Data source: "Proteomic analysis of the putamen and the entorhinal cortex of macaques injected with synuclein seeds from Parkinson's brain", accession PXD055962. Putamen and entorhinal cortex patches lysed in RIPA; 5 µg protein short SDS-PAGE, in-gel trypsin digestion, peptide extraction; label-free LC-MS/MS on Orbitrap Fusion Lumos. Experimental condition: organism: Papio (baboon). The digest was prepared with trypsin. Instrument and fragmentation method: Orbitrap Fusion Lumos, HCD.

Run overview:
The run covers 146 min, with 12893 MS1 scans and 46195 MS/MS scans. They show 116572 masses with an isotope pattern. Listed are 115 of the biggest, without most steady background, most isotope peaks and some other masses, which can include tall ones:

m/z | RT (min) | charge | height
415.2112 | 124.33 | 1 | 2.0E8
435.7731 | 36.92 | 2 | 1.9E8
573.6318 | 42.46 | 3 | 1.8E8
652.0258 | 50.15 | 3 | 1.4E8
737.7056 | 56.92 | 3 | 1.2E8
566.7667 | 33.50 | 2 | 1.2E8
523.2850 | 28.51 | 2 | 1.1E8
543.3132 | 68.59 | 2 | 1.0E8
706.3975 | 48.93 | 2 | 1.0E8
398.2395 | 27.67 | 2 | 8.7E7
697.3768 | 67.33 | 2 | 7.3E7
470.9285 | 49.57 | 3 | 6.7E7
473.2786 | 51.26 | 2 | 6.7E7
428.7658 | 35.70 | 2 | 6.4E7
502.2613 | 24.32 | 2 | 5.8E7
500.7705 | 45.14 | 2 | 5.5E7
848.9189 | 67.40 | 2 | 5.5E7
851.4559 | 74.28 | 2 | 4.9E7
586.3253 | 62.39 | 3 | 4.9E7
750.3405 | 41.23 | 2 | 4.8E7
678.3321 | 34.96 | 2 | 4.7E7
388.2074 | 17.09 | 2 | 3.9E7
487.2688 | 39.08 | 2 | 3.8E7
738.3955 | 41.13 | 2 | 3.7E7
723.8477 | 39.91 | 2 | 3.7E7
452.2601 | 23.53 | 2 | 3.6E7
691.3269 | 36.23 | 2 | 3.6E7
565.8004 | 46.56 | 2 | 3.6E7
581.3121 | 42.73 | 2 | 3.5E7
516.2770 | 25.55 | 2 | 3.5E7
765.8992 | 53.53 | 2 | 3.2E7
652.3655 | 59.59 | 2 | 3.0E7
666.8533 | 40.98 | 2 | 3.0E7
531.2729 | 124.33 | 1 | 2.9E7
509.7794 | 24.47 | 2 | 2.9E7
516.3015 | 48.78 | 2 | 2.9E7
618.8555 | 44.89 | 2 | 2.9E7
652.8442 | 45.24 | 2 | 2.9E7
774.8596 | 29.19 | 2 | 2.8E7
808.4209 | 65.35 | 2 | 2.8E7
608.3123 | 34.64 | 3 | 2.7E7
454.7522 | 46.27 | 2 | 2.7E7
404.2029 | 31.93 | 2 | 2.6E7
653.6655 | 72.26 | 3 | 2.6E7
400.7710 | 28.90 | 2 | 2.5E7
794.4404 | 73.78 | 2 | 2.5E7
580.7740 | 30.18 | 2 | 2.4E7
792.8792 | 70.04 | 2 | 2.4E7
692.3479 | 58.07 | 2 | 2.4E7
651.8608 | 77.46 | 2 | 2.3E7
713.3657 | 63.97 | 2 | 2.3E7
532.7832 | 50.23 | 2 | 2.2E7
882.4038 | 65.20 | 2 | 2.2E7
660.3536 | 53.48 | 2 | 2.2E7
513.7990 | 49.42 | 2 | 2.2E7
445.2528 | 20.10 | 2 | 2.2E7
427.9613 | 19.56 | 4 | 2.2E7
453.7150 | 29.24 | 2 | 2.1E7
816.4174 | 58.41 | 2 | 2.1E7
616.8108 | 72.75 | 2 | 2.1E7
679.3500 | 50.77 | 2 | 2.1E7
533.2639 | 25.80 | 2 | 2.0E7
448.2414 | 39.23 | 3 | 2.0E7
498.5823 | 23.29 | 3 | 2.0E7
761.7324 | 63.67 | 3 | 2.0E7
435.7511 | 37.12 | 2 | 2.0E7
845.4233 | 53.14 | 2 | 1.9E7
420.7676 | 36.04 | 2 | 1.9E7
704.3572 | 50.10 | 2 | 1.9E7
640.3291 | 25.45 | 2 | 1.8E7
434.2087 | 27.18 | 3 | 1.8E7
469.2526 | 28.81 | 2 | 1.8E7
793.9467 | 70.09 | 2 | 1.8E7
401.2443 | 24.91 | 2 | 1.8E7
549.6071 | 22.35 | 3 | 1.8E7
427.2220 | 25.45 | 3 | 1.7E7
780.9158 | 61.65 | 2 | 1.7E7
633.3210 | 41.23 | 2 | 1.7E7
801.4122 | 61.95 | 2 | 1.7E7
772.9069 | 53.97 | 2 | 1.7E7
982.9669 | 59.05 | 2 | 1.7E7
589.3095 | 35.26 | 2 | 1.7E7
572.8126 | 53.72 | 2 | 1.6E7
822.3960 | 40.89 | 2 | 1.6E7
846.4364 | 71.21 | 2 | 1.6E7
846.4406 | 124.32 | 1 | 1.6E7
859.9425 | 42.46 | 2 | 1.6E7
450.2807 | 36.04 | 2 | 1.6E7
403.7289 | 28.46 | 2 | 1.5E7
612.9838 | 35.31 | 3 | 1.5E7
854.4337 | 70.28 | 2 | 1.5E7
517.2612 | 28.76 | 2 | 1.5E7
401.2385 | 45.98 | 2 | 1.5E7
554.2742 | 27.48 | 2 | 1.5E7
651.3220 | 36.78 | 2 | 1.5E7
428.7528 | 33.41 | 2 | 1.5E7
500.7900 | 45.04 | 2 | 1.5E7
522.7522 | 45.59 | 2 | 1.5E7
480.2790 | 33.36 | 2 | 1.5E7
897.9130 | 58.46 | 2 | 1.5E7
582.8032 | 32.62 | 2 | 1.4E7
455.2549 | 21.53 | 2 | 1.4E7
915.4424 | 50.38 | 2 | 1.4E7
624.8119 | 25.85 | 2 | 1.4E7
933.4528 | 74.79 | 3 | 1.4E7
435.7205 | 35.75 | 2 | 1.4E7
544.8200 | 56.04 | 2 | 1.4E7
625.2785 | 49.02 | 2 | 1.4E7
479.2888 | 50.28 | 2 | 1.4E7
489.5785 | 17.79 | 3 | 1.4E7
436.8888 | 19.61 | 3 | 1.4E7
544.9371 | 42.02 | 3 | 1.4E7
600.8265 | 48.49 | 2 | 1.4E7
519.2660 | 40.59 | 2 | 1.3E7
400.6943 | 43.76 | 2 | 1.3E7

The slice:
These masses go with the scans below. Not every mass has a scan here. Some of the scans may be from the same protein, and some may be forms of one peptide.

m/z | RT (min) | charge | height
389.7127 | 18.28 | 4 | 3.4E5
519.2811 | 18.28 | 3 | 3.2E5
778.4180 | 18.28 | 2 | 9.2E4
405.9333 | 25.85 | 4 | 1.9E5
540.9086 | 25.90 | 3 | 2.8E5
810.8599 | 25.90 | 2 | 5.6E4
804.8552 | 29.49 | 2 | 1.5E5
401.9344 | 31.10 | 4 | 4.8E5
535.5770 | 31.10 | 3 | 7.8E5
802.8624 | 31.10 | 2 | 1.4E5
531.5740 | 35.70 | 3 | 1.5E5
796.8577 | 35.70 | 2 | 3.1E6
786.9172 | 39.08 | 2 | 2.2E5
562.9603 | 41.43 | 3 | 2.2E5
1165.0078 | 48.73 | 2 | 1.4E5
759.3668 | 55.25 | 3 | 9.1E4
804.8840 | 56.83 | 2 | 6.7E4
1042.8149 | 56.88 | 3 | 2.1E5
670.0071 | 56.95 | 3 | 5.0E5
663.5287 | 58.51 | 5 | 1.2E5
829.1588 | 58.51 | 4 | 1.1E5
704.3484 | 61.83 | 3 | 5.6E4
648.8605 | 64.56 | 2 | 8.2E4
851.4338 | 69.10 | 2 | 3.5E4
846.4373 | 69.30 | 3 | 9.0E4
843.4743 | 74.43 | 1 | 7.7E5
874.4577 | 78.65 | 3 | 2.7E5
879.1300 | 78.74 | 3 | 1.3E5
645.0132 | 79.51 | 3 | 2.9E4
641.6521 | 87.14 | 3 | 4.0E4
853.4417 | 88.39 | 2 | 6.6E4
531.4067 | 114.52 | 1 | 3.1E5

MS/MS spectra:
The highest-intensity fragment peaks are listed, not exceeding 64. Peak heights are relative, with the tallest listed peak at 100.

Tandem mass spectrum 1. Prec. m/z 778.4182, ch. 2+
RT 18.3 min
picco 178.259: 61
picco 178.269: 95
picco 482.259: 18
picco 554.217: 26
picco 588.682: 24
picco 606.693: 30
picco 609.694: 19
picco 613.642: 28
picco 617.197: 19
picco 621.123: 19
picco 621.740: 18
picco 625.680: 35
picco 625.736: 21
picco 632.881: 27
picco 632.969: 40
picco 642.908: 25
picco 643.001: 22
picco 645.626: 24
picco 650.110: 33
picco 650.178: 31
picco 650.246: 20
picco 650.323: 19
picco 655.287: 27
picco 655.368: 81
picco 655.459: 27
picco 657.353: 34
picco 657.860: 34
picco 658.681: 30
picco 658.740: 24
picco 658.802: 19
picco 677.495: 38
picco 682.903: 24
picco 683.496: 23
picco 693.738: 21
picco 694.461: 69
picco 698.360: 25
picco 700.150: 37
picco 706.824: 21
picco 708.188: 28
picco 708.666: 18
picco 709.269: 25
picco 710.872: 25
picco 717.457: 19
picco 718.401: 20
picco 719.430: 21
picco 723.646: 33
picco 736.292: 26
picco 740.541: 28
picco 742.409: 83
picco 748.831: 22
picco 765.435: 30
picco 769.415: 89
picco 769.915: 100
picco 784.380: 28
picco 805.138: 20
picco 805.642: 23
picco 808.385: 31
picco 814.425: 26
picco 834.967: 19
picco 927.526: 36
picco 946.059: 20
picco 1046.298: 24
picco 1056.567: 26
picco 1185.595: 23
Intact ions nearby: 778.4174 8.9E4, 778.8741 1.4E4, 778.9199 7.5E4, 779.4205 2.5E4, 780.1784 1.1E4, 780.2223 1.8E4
Ions assigned:
mz,ion
742.409,y6
927.526,y8
1056.567,y9
1185.595,y10
657.353,y11^2
814.425,b7
482.259,b4-H2O
769.415,prec-H2O^2
769.915,prec-NH3^2
657.860,y11^2 13C
Suggested sequence: EIKEEGKPLQQEK
ID confidence: 90%
Protein: Neurofilament medium polypeptide (NEFM, A0A2I3LY52, Papio anubis)

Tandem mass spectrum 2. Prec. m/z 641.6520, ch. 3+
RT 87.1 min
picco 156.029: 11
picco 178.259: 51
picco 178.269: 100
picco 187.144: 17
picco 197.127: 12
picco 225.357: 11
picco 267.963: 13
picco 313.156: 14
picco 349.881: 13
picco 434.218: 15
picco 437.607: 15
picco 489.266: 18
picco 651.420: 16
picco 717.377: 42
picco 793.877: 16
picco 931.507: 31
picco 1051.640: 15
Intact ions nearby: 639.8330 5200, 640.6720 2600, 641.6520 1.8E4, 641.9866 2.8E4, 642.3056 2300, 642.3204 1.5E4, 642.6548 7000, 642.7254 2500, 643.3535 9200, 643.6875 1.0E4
Ions assigned:
mz,ion
489.266,y4
717.377,y6
931.507,y8
Suggested sequence: MTDIMTEGITIVEDINK
ID confidence: 60%
Protein: Syntaxin-binding protein 1 (STXBP1, A0A2I3MJQ0, Papio anubis), if the peptide is right

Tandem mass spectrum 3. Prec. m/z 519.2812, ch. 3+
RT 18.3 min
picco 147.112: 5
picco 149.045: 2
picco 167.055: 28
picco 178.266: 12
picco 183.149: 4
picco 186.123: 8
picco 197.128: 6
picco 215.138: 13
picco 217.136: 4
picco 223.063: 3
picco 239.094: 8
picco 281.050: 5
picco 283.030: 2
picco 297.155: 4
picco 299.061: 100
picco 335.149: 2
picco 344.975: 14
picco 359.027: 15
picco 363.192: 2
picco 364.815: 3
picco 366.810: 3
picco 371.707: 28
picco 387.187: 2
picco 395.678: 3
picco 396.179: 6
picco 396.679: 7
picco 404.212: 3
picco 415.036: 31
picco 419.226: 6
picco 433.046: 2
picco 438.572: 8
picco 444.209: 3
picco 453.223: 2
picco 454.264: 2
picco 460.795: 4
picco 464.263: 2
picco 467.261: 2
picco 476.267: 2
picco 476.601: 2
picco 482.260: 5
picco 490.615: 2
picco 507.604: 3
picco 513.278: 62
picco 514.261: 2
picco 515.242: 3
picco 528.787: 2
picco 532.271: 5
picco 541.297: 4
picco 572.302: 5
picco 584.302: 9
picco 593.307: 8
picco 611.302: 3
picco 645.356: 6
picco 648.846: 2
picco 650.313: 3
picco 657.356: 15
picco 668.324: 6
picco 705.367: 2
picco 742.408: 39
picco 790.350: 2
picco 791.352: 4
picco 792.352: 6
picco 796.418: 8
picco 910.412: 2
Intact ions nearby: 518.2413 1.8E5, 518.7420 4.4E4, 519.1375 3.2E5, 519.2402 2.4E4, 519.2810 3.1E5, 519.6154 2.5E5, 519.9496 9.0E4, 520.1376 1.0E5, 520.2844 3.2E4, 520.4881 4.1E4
Ions assigned:
mz,ion
147.112,y1
404.212,y3
532.271,y4
645.356,y5
742.408,y6
371.707,y6^2
464.263,y8^2
528.787,y9^2
593.307,y10^2
657.356,y11^2
438.572,y11^3
476.267,y12^3
705.367,b12^2
387.187,y3-NH3
514.261,y4-H2O
515.242,y4-NH3
363.192,y6-NH3^2
584.302,y10-H2O^2
648.846,y11-NH3^2
482.260,b4-H2O
611.302,b5-H2O
668.324,b6-H2O
796.418,b7-H2O
215.138,a2
513.278,prec-H2O^3
186.123,internal GK
444.209,internal KEEG
467.261,internal PLQQ
476.601,y12^3 13C
Suggested sequence: EIKEEGKPLQQEK
ID confidence: 99%
Protein: Neurofilament medium polypeptide (NEFM, A0A2I3LY52, Papio anubis)

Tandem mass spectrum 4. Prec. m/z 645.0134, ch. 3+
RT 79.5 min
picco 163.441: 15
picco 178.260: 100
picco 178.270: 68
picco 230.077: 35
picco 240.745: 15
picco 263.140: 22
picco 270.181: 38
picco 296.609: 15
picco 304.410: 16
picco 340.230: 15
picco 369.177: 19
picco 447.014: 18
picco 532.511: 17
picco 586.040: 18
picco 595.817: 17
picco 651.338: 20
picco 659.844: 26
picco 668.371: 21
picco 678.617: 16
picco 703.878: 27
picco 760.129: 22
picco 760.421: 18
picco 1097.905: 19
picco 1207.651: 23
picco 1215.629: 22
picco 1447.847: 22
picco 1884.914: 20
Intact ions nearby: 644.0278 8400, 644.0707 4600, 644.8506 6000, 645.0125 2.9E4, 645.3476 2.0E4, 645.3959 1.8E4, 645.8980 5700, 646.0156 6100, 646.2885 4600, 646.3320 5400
Ions assigned:
mz,ion
1207.651,y10
703.878,y12^2
760.421,y13^2
230.077,b2
595.817,y10-NH3^2
659.844,y11-NH3^2
Suggested sequence: DNALLAQLIQ(deam)DKLDAYK
ID confidence: 65%
Alternatives: DNALLAQ(deam)LIQDKLDAYK, 15%
These differ only in where the modification sits.
Protein: Syntaxin-binding protein 1 (STXBP1, A0A2I3MJQ0, Papio anubis), if the peptide is right

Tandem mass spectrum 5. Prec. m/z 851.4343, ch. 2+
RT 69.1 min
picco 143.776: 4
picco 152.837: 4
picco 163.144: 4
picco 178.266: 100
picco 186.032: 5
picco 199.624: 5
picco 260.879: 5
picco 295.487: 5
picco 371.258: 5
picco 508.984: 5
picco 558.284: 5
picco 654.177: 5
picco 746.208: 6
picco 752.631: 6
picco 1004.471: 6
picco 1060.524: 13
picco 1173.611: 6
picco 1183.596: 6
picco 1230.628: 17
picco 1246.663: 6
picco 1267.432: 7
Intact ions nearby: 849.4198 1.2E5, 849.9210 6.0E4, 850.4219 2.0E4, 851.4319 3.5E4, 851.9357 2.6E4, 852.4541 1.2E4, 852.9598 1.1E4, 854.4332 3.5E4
Ions assigned:
mz,ion
1060.524,y10
1173.611,y11
1230.628,y12
Suggested sequence: ESAALGLGSLLEEEGAR
ID confidence: 60%
Protein: Tankyrase 1 binding protein 1 (TNKS1BP1, A0A096N4Z2, Papio anubis), if the peptide is right

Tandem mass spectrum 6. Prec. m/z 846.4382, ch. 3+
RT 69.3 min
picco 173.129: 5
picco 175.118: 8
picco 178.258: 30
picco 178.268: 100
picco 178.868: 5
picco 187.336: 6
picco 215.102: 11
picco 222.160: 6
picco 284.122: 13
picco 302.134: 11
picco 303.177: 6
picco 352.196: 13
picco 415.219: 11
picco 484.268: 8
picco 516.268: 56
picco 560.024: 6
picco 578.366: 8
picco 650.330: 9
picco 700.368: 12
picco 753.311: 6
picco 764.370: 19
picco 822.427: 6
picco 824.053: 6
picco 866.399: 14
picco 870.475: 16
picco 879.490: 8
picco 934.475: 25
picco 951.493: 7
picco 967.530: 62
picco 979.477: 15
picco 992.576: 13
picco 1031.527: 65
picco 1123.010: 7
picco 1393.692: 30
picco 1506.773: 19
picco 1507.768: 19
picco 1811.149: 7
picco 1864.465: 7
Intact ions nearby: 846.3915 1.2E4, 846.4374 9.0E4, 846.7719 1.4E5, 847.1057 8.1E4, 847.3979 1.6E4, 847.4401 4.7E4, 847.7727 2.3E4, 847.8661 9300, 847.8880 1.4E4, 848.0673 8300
Ions assigned:
mz,ion
175.118,y1
303.177,y2
650.330,y5
764.370,y6
934.475,y8
1031.527,y9
516.268,y9^2
215.102,b2
302.134,b3
415.219,b4
879.490,b8
992.576,b9
1393.692,b13
1506.773,b14
700.368,y6-CH4SO
870.475,y8-CH4SO
967.530,y9-CH4SO
484.268,y9-CH4SO^2
284.122,b3-H2O
352.196,internal LTH
1507.768,b14 13C
Suggested sequence: VDSILLTHIGDDNLPGINSM(ox)LQR
ID confidence: 99%
Protein: Microtubule associated protein 1B (MAP1B, A0A096NBM8, Papio anubis)

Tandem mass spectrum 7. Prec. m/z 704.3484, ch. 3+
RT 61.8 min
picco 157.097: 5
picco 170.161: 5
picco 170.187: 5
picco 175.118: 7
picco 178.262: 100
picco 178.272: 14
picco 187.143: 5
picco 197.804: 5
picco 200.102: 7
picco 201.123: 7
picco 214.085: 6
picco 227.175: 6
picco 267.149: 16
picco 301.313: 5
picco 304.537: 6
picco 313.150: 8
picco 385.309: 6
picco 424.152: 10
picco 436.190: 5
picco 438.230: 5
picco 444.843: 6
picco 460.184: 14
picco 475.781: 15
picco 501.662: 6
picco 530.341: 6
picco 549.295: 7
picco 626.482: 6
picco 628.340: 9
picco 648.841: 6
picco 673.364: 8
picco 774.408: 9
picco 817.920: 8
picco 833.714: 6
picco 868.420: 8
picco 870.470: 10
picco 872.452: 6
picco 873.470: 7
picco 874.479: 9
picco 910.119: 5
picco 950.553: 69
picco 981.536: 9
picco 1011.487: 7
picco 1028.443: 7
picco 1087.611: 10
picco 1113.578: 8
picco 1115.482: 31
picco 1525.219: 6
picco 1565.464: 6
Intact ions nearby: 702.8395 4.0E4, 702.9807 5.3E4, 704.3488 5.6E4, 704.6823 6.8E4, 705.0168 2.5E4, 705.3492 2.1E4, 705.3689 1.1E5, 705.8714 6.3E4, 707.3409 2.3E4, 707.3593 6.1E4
Ions assigned:
mz,ion
175.118,y1
530.341,y4
774.408,y6
873.470,y7
1087.611,y9
817.920,y14^2
874.479,y15^2
628.340,y5-NH3
Suggested sequence: M(ox)TDIM(ox)TEGITIVEDINKR
ID confidence: 90%
Protein: Syntaxin-binding protein 1 (STXBP1, A0A2I3MJQ0, Papio anubis)

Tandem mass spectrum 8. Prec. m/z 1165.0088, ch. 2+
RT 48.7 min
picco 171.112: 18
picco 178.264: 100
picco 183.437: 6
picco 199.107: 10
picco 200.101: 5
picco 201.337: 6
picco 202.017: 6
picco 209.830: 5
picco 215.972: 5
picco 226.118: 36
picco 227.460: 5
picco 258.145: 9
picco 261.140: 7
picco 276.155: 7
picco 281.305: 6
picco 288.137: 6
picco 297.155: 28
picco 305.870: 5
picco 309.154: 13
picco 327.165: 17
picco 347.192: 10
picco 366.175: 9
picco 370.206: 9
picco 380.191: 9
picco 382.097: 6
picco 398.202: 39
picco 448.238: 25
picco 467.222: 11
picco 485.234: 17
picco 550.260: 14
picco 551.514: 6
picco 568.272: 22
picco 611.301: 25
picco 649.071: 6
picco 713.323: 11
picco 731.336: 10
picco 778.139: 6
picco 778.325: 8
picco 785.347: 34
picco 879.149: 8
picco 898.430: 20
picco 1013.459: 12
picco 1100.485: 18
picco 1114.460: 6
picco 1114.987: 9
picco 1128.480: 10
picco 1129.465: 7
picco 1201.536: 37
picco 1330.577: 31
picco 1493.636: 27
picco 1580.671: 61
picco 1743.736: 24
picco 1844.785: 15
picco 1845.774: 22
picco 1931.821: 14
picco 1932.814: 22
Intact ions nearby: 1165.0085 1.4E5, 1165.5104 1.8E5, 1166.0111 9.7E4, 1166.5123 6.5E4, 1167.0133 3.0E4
Ions assigned:
mz,ion
276.155,y2
347.192,y3
448.238,y4
611.301,y5
785.347,y6
898.430,y7
1013.459,y8
1100.485,y9
1201.536,y10
1330.577,y11
1493.636,y12
1580.671,y13
1743.736,y14
1844.785,y15
1931.821,y16
199.107,b2
327.165,b3
398.202,b4
485.234,b5
1128.480,b10
258.145,y2-H2O
309.154,b3-H2O
380.191,b4-H2O
467.222,b5-H2O
568.272,b6-H2O
731.336,b7-H2O
171.112,a2
370.206,a4
200.101,internal QA
226.118,internal PQ
288.137,internal LC(pam)
297.155,internal PQA
1845.774,y15 13C
1932.814,y16 13C
Suggested sequence: TPQASTYSYETSDLC(pam)YTAEK
ID confidence: 90%
Protein: Microtubule associated protein 1B (MAP1B, A0A096NBM8, Papio anubis)

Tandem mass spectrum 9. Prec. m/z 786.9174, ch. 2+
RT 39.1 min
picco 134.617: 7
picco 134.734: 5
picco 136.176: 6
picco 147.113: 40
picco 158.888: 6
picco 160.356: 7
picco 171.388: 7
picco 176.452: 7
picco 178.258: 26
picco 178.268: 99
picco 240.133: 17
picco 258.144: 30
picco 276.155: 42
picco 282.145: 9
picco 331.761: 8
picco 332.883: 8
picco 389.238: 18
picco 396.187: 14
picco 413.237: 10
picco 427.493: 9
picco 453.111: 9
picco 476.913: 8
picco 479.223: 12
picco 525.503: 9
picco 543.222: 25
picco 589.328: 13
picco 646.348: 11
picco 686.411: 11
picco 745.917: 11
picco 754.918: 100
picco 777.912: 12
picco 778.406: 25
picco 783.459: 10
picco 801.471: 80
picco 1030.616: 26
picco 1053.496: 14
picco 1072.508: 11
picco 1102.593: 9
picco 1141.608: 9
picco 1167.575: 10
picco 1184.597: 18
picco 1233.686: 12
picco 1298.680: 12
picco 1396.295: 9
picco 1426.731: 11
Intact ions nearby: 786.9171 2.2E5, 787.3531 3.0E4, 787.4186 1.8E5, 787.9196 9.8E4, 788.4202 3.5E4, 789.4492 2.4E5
Ions assigned:
mz,ion
147.113,y1
276.155,y2
389.238,y3
801.471,y7
1030.616,y9
589.328,y10^2
646.348,y11^2
282.145,b3
396.187,b4
543.222,b5
1184.597,b11
1426.731,b13
258.144,y2-H2O
686.411,y6-H2O
783.459,y7-H2O
479.223,b5-CH4SO
1053.496,b10-H2O
1167.575,b11-NH3
1233.686,b12-CH4SO
754.918,prec-CH4SO^2
777.912,prec-H2O^2
778.406,prec-NH3^2
413.237,internal PTTI
Suggested sequence: (pyro)-QVANM(ox)TKPTTIIEK
ID confidence: 99%
Protein: Fatty acid binding protein 3 (FABP3, A0A096N101, Papio anubis)

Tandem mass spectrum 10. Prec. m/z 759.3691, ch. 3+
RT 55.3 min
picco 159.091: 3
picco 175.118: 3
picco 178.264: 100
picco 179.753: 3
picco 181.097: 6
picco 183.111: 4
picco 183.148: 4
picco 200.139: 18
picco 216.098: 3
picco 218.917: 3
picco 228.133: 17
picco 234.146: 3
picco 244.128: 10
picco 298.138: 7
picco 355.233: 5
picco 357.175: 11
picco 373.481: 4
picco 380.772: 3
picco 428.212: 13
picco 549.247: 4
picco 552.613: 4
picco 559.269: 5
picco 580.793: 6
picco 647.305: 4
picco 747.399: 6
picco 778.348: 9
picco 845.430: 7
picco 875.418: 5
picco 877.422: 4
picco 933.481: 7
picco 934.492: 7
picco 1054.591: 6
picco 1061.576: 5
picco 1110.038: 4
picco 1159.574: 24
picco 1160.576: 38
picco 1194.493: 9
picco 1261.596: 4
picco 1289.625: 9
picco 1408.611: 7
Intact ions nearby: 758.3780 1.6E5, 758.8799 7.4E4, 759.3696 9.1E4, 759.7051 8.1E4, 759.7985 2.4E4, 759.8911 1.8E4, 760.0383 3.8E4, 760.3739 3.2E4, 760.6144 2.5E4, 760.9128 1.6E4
Ions assigned:
mz,ion
175.118,y1
549.247,y4
778.348,y6
877.422,y7
1408.611,y12
1110.038,y20^2
355.233,b4
Suggested sequence: GALILSNAQPSDTMVTQC(pam)EAR
ID confidence: 40%
Protein: Neural cell adhesion molecule L1 (L1CAM, A9CB47, Papio anubis), if the peptide is right

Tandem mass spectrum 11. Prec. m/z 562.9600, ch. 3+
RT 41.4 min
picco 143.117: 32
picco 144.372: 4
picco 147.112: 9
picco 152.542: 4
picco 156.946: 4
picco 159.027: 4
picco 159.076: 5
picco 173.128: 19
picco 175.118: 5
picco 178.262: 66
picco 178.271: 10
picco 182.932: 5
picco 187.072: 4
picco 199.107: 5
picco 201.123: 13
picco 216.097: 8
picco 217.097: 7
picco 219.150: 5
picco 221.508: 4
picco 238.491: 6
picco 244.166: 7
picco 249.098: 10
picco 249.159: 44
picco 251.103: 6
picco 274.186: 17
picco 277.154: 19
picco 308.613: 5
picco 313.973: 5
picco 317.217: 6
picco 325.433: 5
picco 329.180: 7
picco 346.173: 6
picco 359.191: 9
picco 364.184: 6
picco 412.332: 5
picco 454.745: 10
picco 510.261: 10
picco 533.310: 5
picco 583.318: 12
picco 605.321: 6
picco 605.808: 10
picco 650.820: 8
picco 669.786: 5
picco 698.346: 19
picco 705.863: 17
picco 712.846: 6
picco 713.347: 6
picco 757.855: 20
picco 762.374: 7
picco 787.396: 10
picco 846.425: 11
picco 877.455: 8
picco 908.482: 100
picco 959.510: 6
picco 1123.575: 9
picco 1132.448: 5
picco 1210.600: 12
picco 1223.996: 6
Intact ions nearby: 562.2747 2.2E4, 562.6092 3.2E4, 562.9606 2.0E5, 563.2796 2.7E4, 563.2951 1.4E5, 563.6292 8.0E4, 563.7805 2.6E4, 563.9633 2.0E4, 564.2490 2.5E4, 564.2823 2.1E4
Ions assigned:
mz,ion
147.112,y1
317.217,y3
583.318,y5
698.346,y6
908.482,y8
454.745,y8^2
1123.575,y10
1210.600,y11
605.808,y11^2
705.863,y13^2
787.396,y14^2
277.154,b2
364.184,b3
510.261,y9-NH3^2
346.173,b3-H2O
249.159,a2
159.076,internal EG-CO
173.128,internal SL-CO
187.072,internal EG
201.123,internal SL
216.097,internal SQ
251.103,internal YS
Suggested sequence: IYSLSSQPIDHEGIK
ID confidence: 99%
Protein: Phosphofurin acidic cluster sorting protein 1 (PACS1, A0A2I3N9U9, Papio anubis)

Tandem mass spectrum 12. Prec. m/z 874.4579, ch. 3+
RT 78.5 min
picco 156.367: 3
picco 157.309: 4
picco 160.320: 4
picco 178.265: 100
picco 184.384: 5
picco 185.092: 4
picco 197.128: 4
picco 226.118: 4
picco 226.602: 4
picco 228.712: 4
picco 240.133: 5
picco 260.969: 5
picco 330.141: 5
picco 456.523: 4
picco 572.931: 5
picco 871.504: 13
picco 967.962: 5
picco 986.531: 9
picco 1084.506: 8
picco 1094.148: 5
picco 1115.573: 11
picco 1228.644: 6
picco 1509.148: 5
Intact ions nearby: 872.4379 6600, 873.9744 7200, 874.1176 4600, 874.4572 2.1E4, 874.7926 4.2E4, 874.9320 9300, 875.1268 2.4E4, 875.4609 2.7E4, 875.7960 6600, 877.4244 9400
Ions assigned:
mz,ion
871.504,y8
986.531,y9
1115.573,y10
1084.506,b9
240.133,b2-H2O
330.141,internal QNS
Suggested sequence: EKPWVDQNSPVLLEDPVLC(cam)ALAK
ID confidence: 60%
Protein: Aldo-keto reductase family 1 member C1 (AKR1C1, A0A2I3LFF3, Papio anubis), if the peptide is right

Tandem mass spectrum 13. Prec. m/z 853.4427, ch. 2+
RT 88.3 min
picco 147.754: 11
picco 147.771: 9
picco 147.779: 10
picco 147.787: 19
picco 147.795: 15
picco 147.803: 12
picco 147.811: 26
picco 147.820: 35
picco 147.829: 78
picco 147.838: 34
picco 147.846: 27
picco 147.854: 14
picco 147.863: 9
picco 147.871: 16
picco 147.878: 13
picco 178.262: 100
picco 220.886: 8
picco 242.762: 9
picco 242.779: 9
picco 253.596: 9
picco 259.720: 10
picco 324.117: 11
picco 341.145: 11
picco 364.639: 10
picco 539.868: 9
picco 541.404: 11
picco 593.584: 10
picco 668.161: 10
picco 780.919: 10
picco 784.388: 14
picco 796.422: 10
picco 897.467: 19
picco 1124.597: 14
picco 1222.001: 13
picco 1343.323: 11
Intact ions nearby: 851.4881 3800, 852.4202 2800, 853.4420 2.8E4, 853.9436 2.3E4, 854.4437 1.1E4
Ions assigned:
mz,ion
784.388,y6
897.467,y7
1124.597,y9
796.422,y13^2
341.145,b3
324.117,b3-NH3
Suggested sequence: NPELQNLLLDDFFK
ID confidence: 90%
Protein: 6-phosphogluconate dehydrogenase, decarboxylating (PGD, A0A096MZJ0, Papio anubis)

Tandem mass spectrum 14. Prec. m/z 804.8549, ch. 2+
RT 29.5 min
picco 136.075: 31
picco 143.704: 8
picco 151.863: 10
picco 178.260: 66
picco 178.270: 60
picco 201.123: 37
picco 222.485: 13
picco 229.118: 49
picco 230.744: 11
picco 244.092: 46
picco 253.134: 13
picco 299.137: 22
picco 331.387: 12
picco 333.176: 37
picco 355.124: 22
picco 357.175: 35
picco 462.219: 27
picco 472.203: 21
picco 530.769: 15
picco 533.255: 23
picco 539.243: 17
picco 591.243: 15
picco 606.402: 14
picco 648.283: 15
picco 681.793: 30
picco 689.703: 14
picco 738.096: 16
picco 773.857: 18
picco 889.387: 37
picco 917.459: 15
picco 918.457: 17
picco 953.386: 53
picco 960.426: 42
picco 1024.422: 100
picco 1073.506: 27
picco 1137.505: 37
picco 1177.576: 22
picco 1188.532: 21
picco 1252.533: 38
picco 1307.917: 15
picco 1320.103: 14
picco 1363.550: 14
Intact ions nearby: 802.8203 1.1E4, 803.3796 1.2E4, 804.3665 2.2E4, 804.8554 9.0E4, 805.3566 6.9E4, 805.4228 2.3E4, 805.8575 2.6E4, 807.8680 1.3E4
Ions assigned:
mz,ion
333.176,y3
462.219,y4
533.255,y5
648.283,y6
953.386,y9
1024.422,y10
1137.505,y11
1252.533,y12
229.118,b2
357.175,b3
472.203,b4
889.387,y9-CH4SO
960.426,y10-CH4SO
1073.506,y11-CH4SO
1188.532,y12-CH4SO
681.793,y13-H2O^2
201.123,a2
244.092,internal QD
Suggested sequence: VEQDLAM(ox)GTDAEGEK
ID confidence: 99%
Protein: Syntaxin-binding protein 1 (STXBP1, A0A2I3MJQ0, Papio anubis)

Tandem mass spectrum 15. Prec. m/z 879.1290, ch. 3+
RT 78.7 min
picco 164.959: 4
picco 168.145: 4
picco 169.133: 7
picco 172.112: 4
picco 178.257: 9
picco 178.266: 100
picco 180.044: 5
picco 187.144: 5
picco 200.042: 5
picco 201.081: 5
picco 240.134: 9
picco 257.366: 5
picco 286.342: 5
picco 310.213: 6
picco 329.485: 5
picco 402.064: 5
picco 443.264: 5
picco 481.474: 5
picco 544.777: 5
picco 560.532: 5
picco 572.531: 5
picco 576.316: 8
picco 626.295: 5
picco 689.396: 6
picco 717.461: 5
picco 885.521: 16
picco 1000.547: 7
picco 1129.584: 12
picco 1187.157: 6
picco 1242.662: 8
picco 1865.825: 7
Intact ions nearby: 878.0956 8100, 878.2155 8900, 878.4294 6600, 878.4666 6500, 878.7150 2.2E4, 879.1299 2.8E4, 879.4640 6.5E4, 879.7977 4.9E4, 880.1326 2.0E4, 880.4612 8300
Ions assigned:
mz,ion
576.316,y5
689.396,y6
885.521,y8
443.264,y8^2
1000.547,y9
1129.584,y10
1242.662,y11
240.134,b2-H2O
310.213,internal PVL
626.295,internal PWVDQ
Suggested sequence: EKPWVDQNSPVLLEDPVLC(pam)ALAK
ID confidence: 35%
Protein: Aldo-keto reductase family 1 member C1 (AKR1C1, A0A2I3LFF3, Papio anubis), if the peptide is right

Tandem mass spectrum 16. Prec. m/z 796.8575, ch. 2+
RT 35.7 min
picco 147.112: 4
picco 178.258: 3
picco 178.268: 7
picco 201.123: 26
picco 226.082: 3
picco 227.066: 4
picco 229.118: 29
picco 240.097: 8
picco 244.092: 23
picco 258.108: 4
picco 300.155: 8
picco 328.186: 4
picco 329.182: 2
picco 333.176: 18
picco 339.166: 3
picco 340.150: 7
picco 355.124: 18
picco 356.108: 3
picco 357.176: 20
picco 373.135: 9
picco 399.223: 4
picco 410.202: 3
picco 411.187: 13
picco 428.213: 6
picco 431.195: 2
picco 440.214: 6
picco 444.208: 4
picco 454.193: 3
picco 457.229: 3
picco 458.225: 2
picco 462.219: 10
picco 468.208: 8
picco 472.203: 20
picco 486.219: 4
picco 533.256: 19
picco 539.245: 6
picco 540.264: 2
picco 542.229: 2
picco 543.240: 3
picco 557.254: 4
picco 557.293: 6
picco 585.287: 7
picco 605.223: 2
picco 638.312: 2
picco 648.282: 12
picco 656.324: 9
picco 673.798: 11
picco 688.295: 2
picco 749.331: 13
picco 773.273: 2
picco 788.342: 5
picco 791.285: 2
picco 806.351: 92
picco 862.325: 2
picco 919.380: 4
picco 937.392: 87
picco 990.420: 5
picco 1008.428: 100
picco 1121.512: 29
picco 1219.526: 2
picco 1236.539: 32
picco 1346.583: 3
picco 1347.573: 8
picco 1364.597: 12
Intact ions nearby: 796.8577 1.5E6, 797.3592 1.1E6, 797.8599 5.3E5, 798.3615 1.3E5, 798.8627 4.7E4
Against scan 14, this peptide measures about 15.99 Da lighter. The peaks in common include scan 14's b2, b3, b4, y3, y4, y5 and y6. Moved by the same mass: scan 14's y9 to 937.392, y10 to 1008.428, y11 to 1121.512, y12 to 1236.539.
Ions assigned:
mz,ion
147.112,y1
333.176,y3
462.219,y4
533.256,y5
648.282,y6
749.331,y7
806.351,y8
937.392,y9
1008.428,y10
1121.512,y11
1236.539,y12
1364.597,y13
229.118,b2
357.176,b3
472.203,b4
585.287,b5
656.324,b6
444.208,y4-H2O
919.380,y9-H2O
990.420,y10-H2O
1346.583,y13-H2O
1347.573,y13-NH3
673.798,y13-H2O^2
339.166,b3-H2O
340.150,b3-NH3
454.193,b4-H2O
638.312,b6-H2O
201.123,a2
329.182,a3
557.293,a5
788.342,prec-NH3^2
240.097,internal EQ-H2O
244.092,internal QD
258.108,internal EQ
300.155,internal DLA
355.124,internal EQD-H2O
373.135,internal EQD
428.213,internal QDLA
431.195,internal DLAM
486.219,internal EQDL
Suggested sequence: VEQDLAMGTDAEGEK
ID confidence: 99%
Protein: Syntaxin-binding protein 1 (STXBP1, A0A2I3MJQ0, Papio anubis)

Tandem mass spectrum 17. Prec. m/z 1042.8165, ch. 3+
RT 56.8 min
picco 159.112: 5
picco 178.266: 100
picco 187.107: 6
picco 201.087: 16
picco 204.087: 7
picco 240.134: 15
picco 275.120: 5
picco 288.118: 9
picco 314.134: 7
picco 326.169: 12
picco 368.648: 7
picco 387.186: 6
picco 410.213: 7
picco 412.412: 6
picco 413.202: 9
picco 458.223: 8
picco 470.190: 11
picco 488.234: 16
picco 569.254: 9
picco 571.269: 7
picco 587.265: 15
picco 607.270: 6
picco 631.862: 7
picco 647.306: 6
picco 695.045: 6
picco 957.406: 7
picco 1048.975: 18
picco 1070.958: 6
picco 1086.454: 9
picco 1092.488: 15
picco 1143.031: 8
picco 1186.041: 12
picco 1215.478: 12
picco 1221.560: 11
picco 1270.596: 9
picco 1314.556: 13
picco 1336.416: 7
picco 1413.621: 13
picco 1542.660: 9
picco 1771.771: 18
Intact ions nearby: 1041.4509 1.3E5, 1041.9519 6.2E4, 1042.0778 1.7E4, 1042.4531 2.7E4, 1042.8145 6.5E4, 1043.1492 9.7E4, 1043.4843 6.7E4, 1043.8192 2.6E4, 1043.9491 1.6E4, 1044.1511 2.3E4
Ions assigned:
mz,ion
488.234,y4
957.406,y8
1086.454,y9
1215.478,y10
1314.556,y11
1413.621,y12
1542.660,y13
1771.771,y15
1048.975,y18^2
1092.488,y19^2
1270.596,y23^2
187.107,b2
387.186,b4
458.223,b5
587.265,b6
240.134,b3-H2O
569.254,b6-H2O
159.112,a2
201.087,internal AE
288.118,internal SAE
314.134,internal SPE
326.169,internal PEV
413.202,internal VSPE
Suggested sequence: VSAEAEVASVSPEVTQEVVEEHC(pam)ASPEDK
ID confidence: 70%
Protein: Microtubule associated protein 1B (MAP1B, A0A096NBM8, Papio anubis), if the peptide is right

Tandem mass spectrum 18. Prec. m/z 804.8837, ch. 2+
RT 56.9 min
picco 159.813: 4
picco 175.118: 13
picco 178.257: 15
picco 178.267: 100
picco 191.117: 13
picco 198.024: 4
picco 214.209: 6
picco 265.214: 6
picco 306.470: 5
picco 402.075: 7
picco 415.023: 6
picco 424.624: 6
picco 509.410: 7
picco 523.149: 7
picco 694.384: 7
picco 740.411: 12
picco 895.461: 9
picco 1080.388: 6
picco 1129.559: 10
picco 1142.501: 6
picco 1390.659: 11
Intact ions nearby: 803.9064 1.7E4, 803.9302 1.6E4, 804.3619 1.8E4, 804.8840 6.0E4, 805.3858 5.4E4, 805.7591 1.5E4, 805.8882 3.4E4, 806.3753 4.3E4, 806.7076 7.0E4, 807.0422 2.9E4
Ions assigned:
mz,ion
175.118,y1
694.384,y6
895.461,y8
1129.559,y10
1390.659,y13
191.117,a2
Suggested sequence: AFSSSSFNSSAFLTR
ID confidence: 90%
Protein: Ran GTPase-activating protein 1 (RANGAP1, A0A096NKA4, Papio anubis)

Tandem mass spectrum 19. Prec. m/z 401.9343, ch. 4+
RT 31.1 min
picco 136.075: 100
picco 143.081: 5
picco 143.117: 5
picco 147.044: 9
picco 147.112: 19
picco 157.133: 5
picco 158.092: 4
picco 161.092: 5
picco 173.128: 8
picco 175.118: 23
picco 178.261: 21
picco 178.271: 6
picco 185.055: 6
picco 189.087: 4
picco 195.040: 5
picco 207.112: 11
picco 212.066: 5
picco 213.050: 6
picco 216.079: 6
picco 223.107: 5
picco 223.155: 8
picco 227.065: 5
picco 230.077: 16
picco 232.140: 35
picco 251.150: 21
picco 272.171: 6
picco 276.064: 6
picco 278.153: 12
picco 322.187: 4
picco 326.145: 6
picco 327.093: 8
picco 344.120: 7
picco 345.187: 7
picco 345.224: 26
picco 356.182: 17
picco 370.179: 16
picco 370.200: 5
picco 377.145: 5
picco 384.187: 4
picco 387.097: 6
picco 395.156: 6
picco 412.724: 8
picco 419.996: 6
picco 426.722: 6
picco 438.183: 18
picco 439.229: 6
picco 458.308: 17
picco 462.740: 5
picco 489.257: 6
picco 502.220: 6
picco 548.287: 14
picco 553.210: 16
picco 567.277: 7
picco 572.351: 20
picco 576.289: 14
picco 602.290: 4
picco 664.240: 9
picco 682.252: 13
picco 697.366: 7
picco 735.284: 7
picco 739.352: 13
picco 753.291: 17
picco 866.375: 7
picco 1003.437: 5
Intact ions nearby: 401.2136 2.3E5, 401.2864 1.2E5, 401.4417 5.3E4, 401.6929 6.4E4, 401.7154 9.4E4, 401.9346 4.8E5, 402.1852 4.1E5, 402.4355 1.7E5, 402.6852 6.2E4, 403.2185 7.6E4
Ions assigned:
mz,ion
147.112,y1
278.153,y2
438.183,y3
553.210,y4
682.252,y5
753.291,y6
377.145,y6^2
866.375,y7
1003.437,y8
502.220,y8^2
602.290,b5
739.352,b6
370.179,b6^2
426.722,b7^2
664.240,y5-H2O
735.284,y6-H2O
223.107,a2
322.187,internal HLA
326.145,internal STH
439.229,internal STHL
489.257,internal THLH
136.075,immonium Y
Suggested sequence: YSTHLHLAEDC(cam)MK
ID confidence: 99%
Protein: Syntaxin-binding protein 1 (STXBP1, A0A2I3MJQ0, Papio anubis)
Looks chimeric with: DNNLLGR [z=2] - y1 175.118, b2 230.077, y2 232.140, b3 344.120, y3 345.224, y4 458.308, y5 572.351

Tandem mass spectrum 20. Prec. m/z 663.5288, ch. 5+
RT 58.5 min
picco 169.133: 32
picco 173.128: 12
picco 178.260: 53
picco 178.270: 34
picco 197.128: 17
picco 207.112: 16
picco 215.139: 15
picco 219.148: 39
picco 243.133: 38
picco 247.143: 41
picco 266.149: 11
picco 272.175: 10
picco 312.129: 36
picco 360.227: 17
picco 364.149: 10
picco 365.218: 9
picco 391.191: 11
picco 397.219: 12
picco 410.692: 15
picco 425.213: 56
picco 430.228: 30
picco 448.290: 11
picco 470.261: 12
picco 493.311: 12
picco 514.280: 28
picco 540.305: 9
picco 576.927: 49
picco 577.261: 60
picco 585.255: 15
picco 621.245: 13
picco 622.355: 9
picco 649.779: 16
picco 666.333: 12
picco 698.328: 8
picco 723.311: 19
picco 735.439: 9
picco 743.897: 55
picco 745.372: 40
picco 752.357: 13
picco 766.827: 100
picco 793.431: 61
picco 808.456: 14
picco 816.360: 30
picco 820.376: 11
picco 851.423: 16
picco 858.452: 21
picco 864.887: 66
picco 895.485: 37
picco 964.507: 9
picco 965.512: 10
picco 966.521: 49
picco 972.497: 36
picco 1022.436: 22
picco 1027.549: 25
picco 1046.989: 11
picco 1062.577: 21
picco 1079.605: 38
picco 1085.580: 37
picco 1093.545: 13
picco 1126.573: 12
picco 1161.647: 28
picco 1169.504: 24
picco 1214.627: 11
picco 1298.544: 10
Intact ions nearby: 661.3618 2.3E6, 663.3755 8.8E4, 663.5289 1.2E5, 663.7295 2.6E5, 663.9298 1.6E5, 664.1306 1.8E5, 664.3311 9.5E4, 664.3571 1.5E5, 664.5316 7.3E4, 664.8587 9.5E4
Ions assigned:
mz,ion
391.191,y3
621.245,y5
820.376,y7
410.692,y7^2
1022.436,y9
1169.504,y10
585.255,y10^2
1298.544,y11
649.779,y11^2
723.311,y12^2
766.827,y13^2
816.360,y14^2
864.887,y15^2
576.927,y15^3
1046.989,y19^2
698.328,y19^3
312.129,b3
425.213,b4
752.357,b7
851.423,b8
964.507,b9
1093.545,b10
743.897,b14^2
793.431,b15^2
397.219,a4
169.133,internal VP-CO
197.128,internal VP
266.149,internal PPA
364.149,internal SFE
365.218,internal PPAV
540.305,internal PTEVI
577.261,y15^3 13C
965.512,b9 13C
Suggested sequence: SSHLPTEVIEKPPAVPVSFEFSDAKDDSER
ID confidence: 99%
Protein: Microtubule associated protein 1B (MAP1B, A0A096NBM8, Papio anubis)
Looks chimeric with: IEINLSDIPEGK [z=2] - b2 243.133, y4 430.228, b4 470.261, y7 745.372, y8 858.452, y9 972.497, y10 1085.580, y11 1214.627

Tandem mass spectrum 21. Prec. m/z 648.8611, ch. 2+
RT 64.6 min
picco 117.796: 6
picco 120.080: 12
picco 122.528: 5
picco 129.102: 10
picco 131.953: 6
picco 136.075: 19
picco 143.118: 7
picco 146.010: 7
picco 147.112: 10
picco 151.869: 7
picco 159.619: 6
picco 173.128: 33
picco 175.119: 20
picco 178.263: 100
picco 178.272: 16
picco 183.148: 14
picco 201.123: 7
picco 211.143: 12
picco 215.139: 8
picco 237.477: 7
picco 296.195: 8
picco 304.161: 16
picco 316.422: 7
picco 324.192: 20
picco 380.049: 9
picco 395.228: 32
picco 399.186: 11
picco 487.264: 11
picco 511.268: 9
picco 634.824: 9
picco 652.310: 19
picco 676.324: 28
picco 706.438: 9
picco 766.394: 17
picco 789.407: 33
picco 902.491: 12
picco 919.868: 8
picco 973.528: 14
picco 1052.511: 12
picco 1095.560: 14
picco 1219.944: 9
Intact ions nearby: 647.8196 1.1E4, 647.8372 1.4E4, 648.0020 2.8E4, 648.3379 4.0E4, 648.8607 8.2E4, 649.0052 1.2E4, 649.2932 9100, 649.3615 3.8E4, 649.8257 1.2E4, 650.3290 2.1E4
Ions assigned:
mz,ion
175.119,y1
304.161,y2
676.324,y5
789.407,y6
902.491,y7
973.528,y8
487.264,y8^2
324.192,b3
395.228,b4
296.195,a3
Suggested sequence: (pyro)-QLVALLKDEER
ID confidence: 99%
Protein: Epsin 2 (EPN2, A0A2I3LFW3, Papio anubis)

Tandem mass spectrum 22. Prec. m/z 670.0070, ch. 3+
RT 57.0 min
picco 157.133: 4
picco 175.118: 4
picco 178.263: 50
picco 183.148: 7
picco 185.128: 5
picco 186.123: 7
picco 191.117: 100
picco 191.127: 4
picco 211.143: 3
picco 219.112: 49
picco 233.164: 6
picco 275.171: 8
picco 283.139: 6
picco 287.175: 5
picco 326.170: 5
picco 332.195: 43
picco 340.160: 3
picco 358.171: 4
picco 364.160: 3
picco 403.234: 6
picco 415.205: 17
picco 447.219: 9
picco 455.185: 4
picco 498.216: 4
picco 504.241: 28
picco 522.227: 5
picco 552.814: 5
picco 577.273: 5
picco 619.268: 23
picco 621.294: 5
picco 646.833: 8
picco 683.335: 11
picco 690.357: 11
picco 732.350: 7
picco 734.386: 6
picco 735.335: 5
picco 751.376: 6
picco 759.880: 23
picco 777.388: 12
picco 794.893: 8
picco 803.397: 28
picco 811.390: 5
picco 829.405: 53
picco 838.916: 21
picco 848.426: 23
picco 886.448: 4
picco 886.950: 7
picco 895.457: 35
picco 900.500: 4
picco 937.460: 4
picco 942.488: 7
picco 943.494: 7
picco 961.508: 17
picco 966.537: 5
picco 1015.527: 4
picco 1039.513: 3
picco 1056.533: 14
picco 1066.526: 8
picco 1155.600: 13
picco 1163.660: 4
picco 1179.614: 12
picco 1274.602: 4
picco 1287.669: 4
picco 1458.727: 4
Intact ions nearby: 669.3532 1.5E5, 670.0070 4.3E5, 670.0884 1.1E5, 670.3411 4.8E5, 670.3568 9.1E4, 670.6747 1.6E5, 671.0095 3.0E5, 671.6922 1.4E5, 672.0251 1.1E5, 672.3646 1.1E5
Ions assigned:
mz,ion
175.118,y1
403.234,y3
829.405,y7
415.205,y7^2
942.488,y8
1066.526,b8
1179.614,b9
803.397,b13^2
683.335,y6-NH3
811.390,y7-H2O
943.494,y8 13C
Suggested sequence: YDRFLNKEIEEAPDIR
ID confidence: 90%
Protein: RNA polymerase II subunit A C-terminal domain phosphatase (CTDP1, A0A8I5MV98, Papio anubis)

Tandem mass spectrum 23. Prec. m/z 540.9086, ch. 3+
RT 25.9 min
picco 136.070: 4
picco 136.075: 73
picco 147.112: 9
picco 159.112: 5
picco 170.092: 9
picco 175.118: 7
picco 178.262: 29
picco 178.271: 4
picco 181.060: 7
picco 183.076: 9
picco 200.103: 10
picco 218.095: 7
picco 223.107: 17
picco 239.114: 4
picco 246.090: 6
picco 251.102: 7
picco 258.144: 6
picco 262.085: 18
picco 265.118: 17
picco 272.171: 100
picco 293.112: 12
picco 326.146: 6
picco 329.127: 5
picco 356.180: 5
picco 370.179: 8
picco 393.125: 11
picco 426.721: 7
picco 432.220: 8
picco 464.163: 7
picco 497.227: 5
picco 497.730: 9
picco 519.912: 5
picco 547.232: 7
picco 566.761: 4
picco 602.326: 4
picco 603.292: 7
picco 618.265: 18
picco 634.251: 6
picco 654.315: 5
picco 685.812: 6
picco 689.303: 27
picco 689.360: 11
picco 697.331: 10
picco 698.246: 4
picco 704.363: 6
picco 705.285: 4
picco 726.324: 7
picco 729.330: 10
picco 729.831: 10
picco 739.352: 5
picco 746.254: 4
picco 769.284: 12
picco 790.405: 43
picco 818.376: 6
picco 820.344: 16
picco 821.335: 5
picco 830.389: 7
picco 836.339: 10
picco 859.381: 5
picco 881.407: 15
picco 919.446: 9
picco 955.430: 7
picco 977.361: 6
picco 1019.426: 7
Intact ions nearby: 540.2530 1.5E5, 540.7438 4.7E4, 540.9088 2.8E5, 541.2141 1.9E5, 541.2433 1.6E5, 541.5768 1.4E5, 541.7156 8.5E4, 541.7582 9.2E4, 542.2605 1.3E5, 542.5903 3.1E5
Relative to scan 19, this peptide measures about 16.00 Da heavier. Shared peaks include scan 19's b6, b6^2, b7^2 and y1. Shifted by that mass: that scan's y5 to 698.246, y6 to 769.284, y8 to 1019.426.
Ions assigned:
mz,ion
147.112,y1
698.246,y5
769.284,y6
1019.426,y8
566.761,y9^2
685.812,y11^2
729.330,y12^2
251.102,b2
739.352,b6
370.179,b6^2
426.721,b7^2
634.251,y5-CH4SO
705.285,y6-CH4SO
955.430,y8-CH4SO
697.331,y12-CH4SO^2
223.107,a2
326.146,internal STH
136.075,immonium Y
729.831,y12^2 13C
Suggested sequence: YSTHLHLAEDC(cam)M(ox)K
ID confidence: 99%
Protein: Syntaxin-binding protein 1 (STXBP1, A0A2I3MJQ0, Papio anubis)
Looks chimeric with: NM(ox)MAAC(cam)DPR [z=2] - y1 175.118, b2 262.085, y2 272.171, b3 393.125, b4 464.163, y4 547.232, y5 618.265, y6 689.303, y7 820.344

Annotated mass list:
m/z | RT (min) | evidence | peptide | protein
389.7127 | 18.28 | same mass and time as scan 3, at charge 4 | EIKEEGKPLQQEK | NEFM
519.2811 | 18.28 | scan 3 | EIKEEGKPLQQEK | NEFM
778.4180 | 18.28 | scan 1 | EIKEEGKPLQQEK | NEFM
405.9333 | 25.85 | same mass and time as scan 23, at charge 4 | YSTHLHLAEDC(cam)M(ox)K | STXBP1
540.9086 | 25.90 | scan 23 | YSTHLHLAEDC(cam)M(ox)K | STXBP1
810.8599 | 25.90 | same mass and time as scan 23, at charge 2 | YSTHLHLAEDC(cam)M(ox)K | STXBP1
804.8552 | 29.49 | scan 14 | VEQDLAM(ox)GTDAEGEK | STXBP1
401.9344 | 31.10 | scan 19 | YSTHLHLAEDC(cam)MK | STXBP1
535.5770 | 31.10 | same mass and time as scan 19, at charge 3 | YSTHLHLAEDC(cam)MK | STXBP1
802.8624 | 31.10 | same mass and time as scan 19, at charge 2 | YSTHLHLAEDC(cam)MK | STXBP1
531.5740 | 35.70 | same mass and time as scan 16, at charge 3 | VEQDLAMGTDAEGEK | STXBP1
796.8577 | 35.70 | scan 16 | VEQDLAMGTDAEGEK | STXBP1
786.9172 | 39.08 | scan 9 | (pyro)-QVANM(ox)TKPTTIIEK | FABP3
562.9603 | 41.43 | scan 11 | IYSLSSQPIDHEGIK | PACS1
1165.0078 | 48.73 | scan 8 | TPQASTYSYETSDLC(pam)YTAEK | MAP1B
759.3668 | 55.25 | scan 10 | GALILSNAQPSDTMVTQC(pam)EAR (only a guess) | L1CAM, if the peptide is right
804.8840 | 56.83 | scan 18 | AFSSSSFNSSAFLTR | RANGAP1
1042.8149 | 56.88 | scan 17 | VSAEAEVASVSPEVTQEVVEEHC(pam)ASPEDK (uncertain) | MAP1B, if the peptide is right
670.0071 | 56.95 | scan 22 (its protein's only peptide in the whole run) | YDRFLNKEIEEAPDIR | CTDP1 (rests on one peptide)
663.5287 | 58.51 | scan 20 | SSHLPTEVIEKPPAVPVSFEFSDAKDDSER | MAP1B
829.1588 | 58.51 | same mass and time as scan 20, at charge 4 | SSHLPTEVIEKPPAVPVSFEFSDAKDDSER | MAP1B
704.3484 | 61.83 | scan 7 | M(ox)TDIM(ox)TEGITIVEDINKR | STXBP1
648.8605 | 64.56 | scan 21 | (pyro)-QLVALLKDEER | EPN2
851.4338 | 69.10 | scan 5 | ESAALGLGSLLEEEGAR (uncertain) | TNKS1BP1, if the peptide is right
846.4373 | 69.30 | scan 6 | VDSILLTHIGDDNLPGINSM(ox)LQR | MAP1B
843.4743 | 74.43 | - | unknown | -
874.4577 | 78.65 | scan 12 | EKPWVDQNSPVLLEDPVLC(cam)ALAK (uncertain) | AKR1C1, if the peptide is right
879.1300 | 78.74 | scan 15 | EKPWVDQNSPVLLEDPVLC(pam)ALAK (only a guess) | AKR1C1, if the peptide is right
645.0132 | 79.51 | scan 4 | DNALLAQLIQ(deam)DKLDAYK (uncertain) | STXBP1, if the peptide is right
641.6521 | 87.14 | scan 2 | MTDIMTEGITIVEDINK (uncertain) | STXBP1, if the peptide is right
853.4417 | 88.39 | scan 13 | NPELQNLLLDDFFK | PGD
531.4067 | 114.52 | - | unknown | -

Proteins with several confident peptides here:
- Scans 6, 8 and 20: 3 peptides of Microtubule associated protein 1B (MAP1B, A0A096NBM8, Papio anubis). These scans cover residues 420-442, 1461-1490 and 2167-2186 of its 2584 residues. Scan 17 may belong here too.
- Scans 7, 14, 16, 19 and 23: 3 peptides of Syntaxin-binding protein 1 (STXBP1, A0A2I3MJQ0, Papio anubis). These scans cover residues 47-64, 344-356 and 368-382 of its 594 residues. Scans 2 and 4 may belong here too.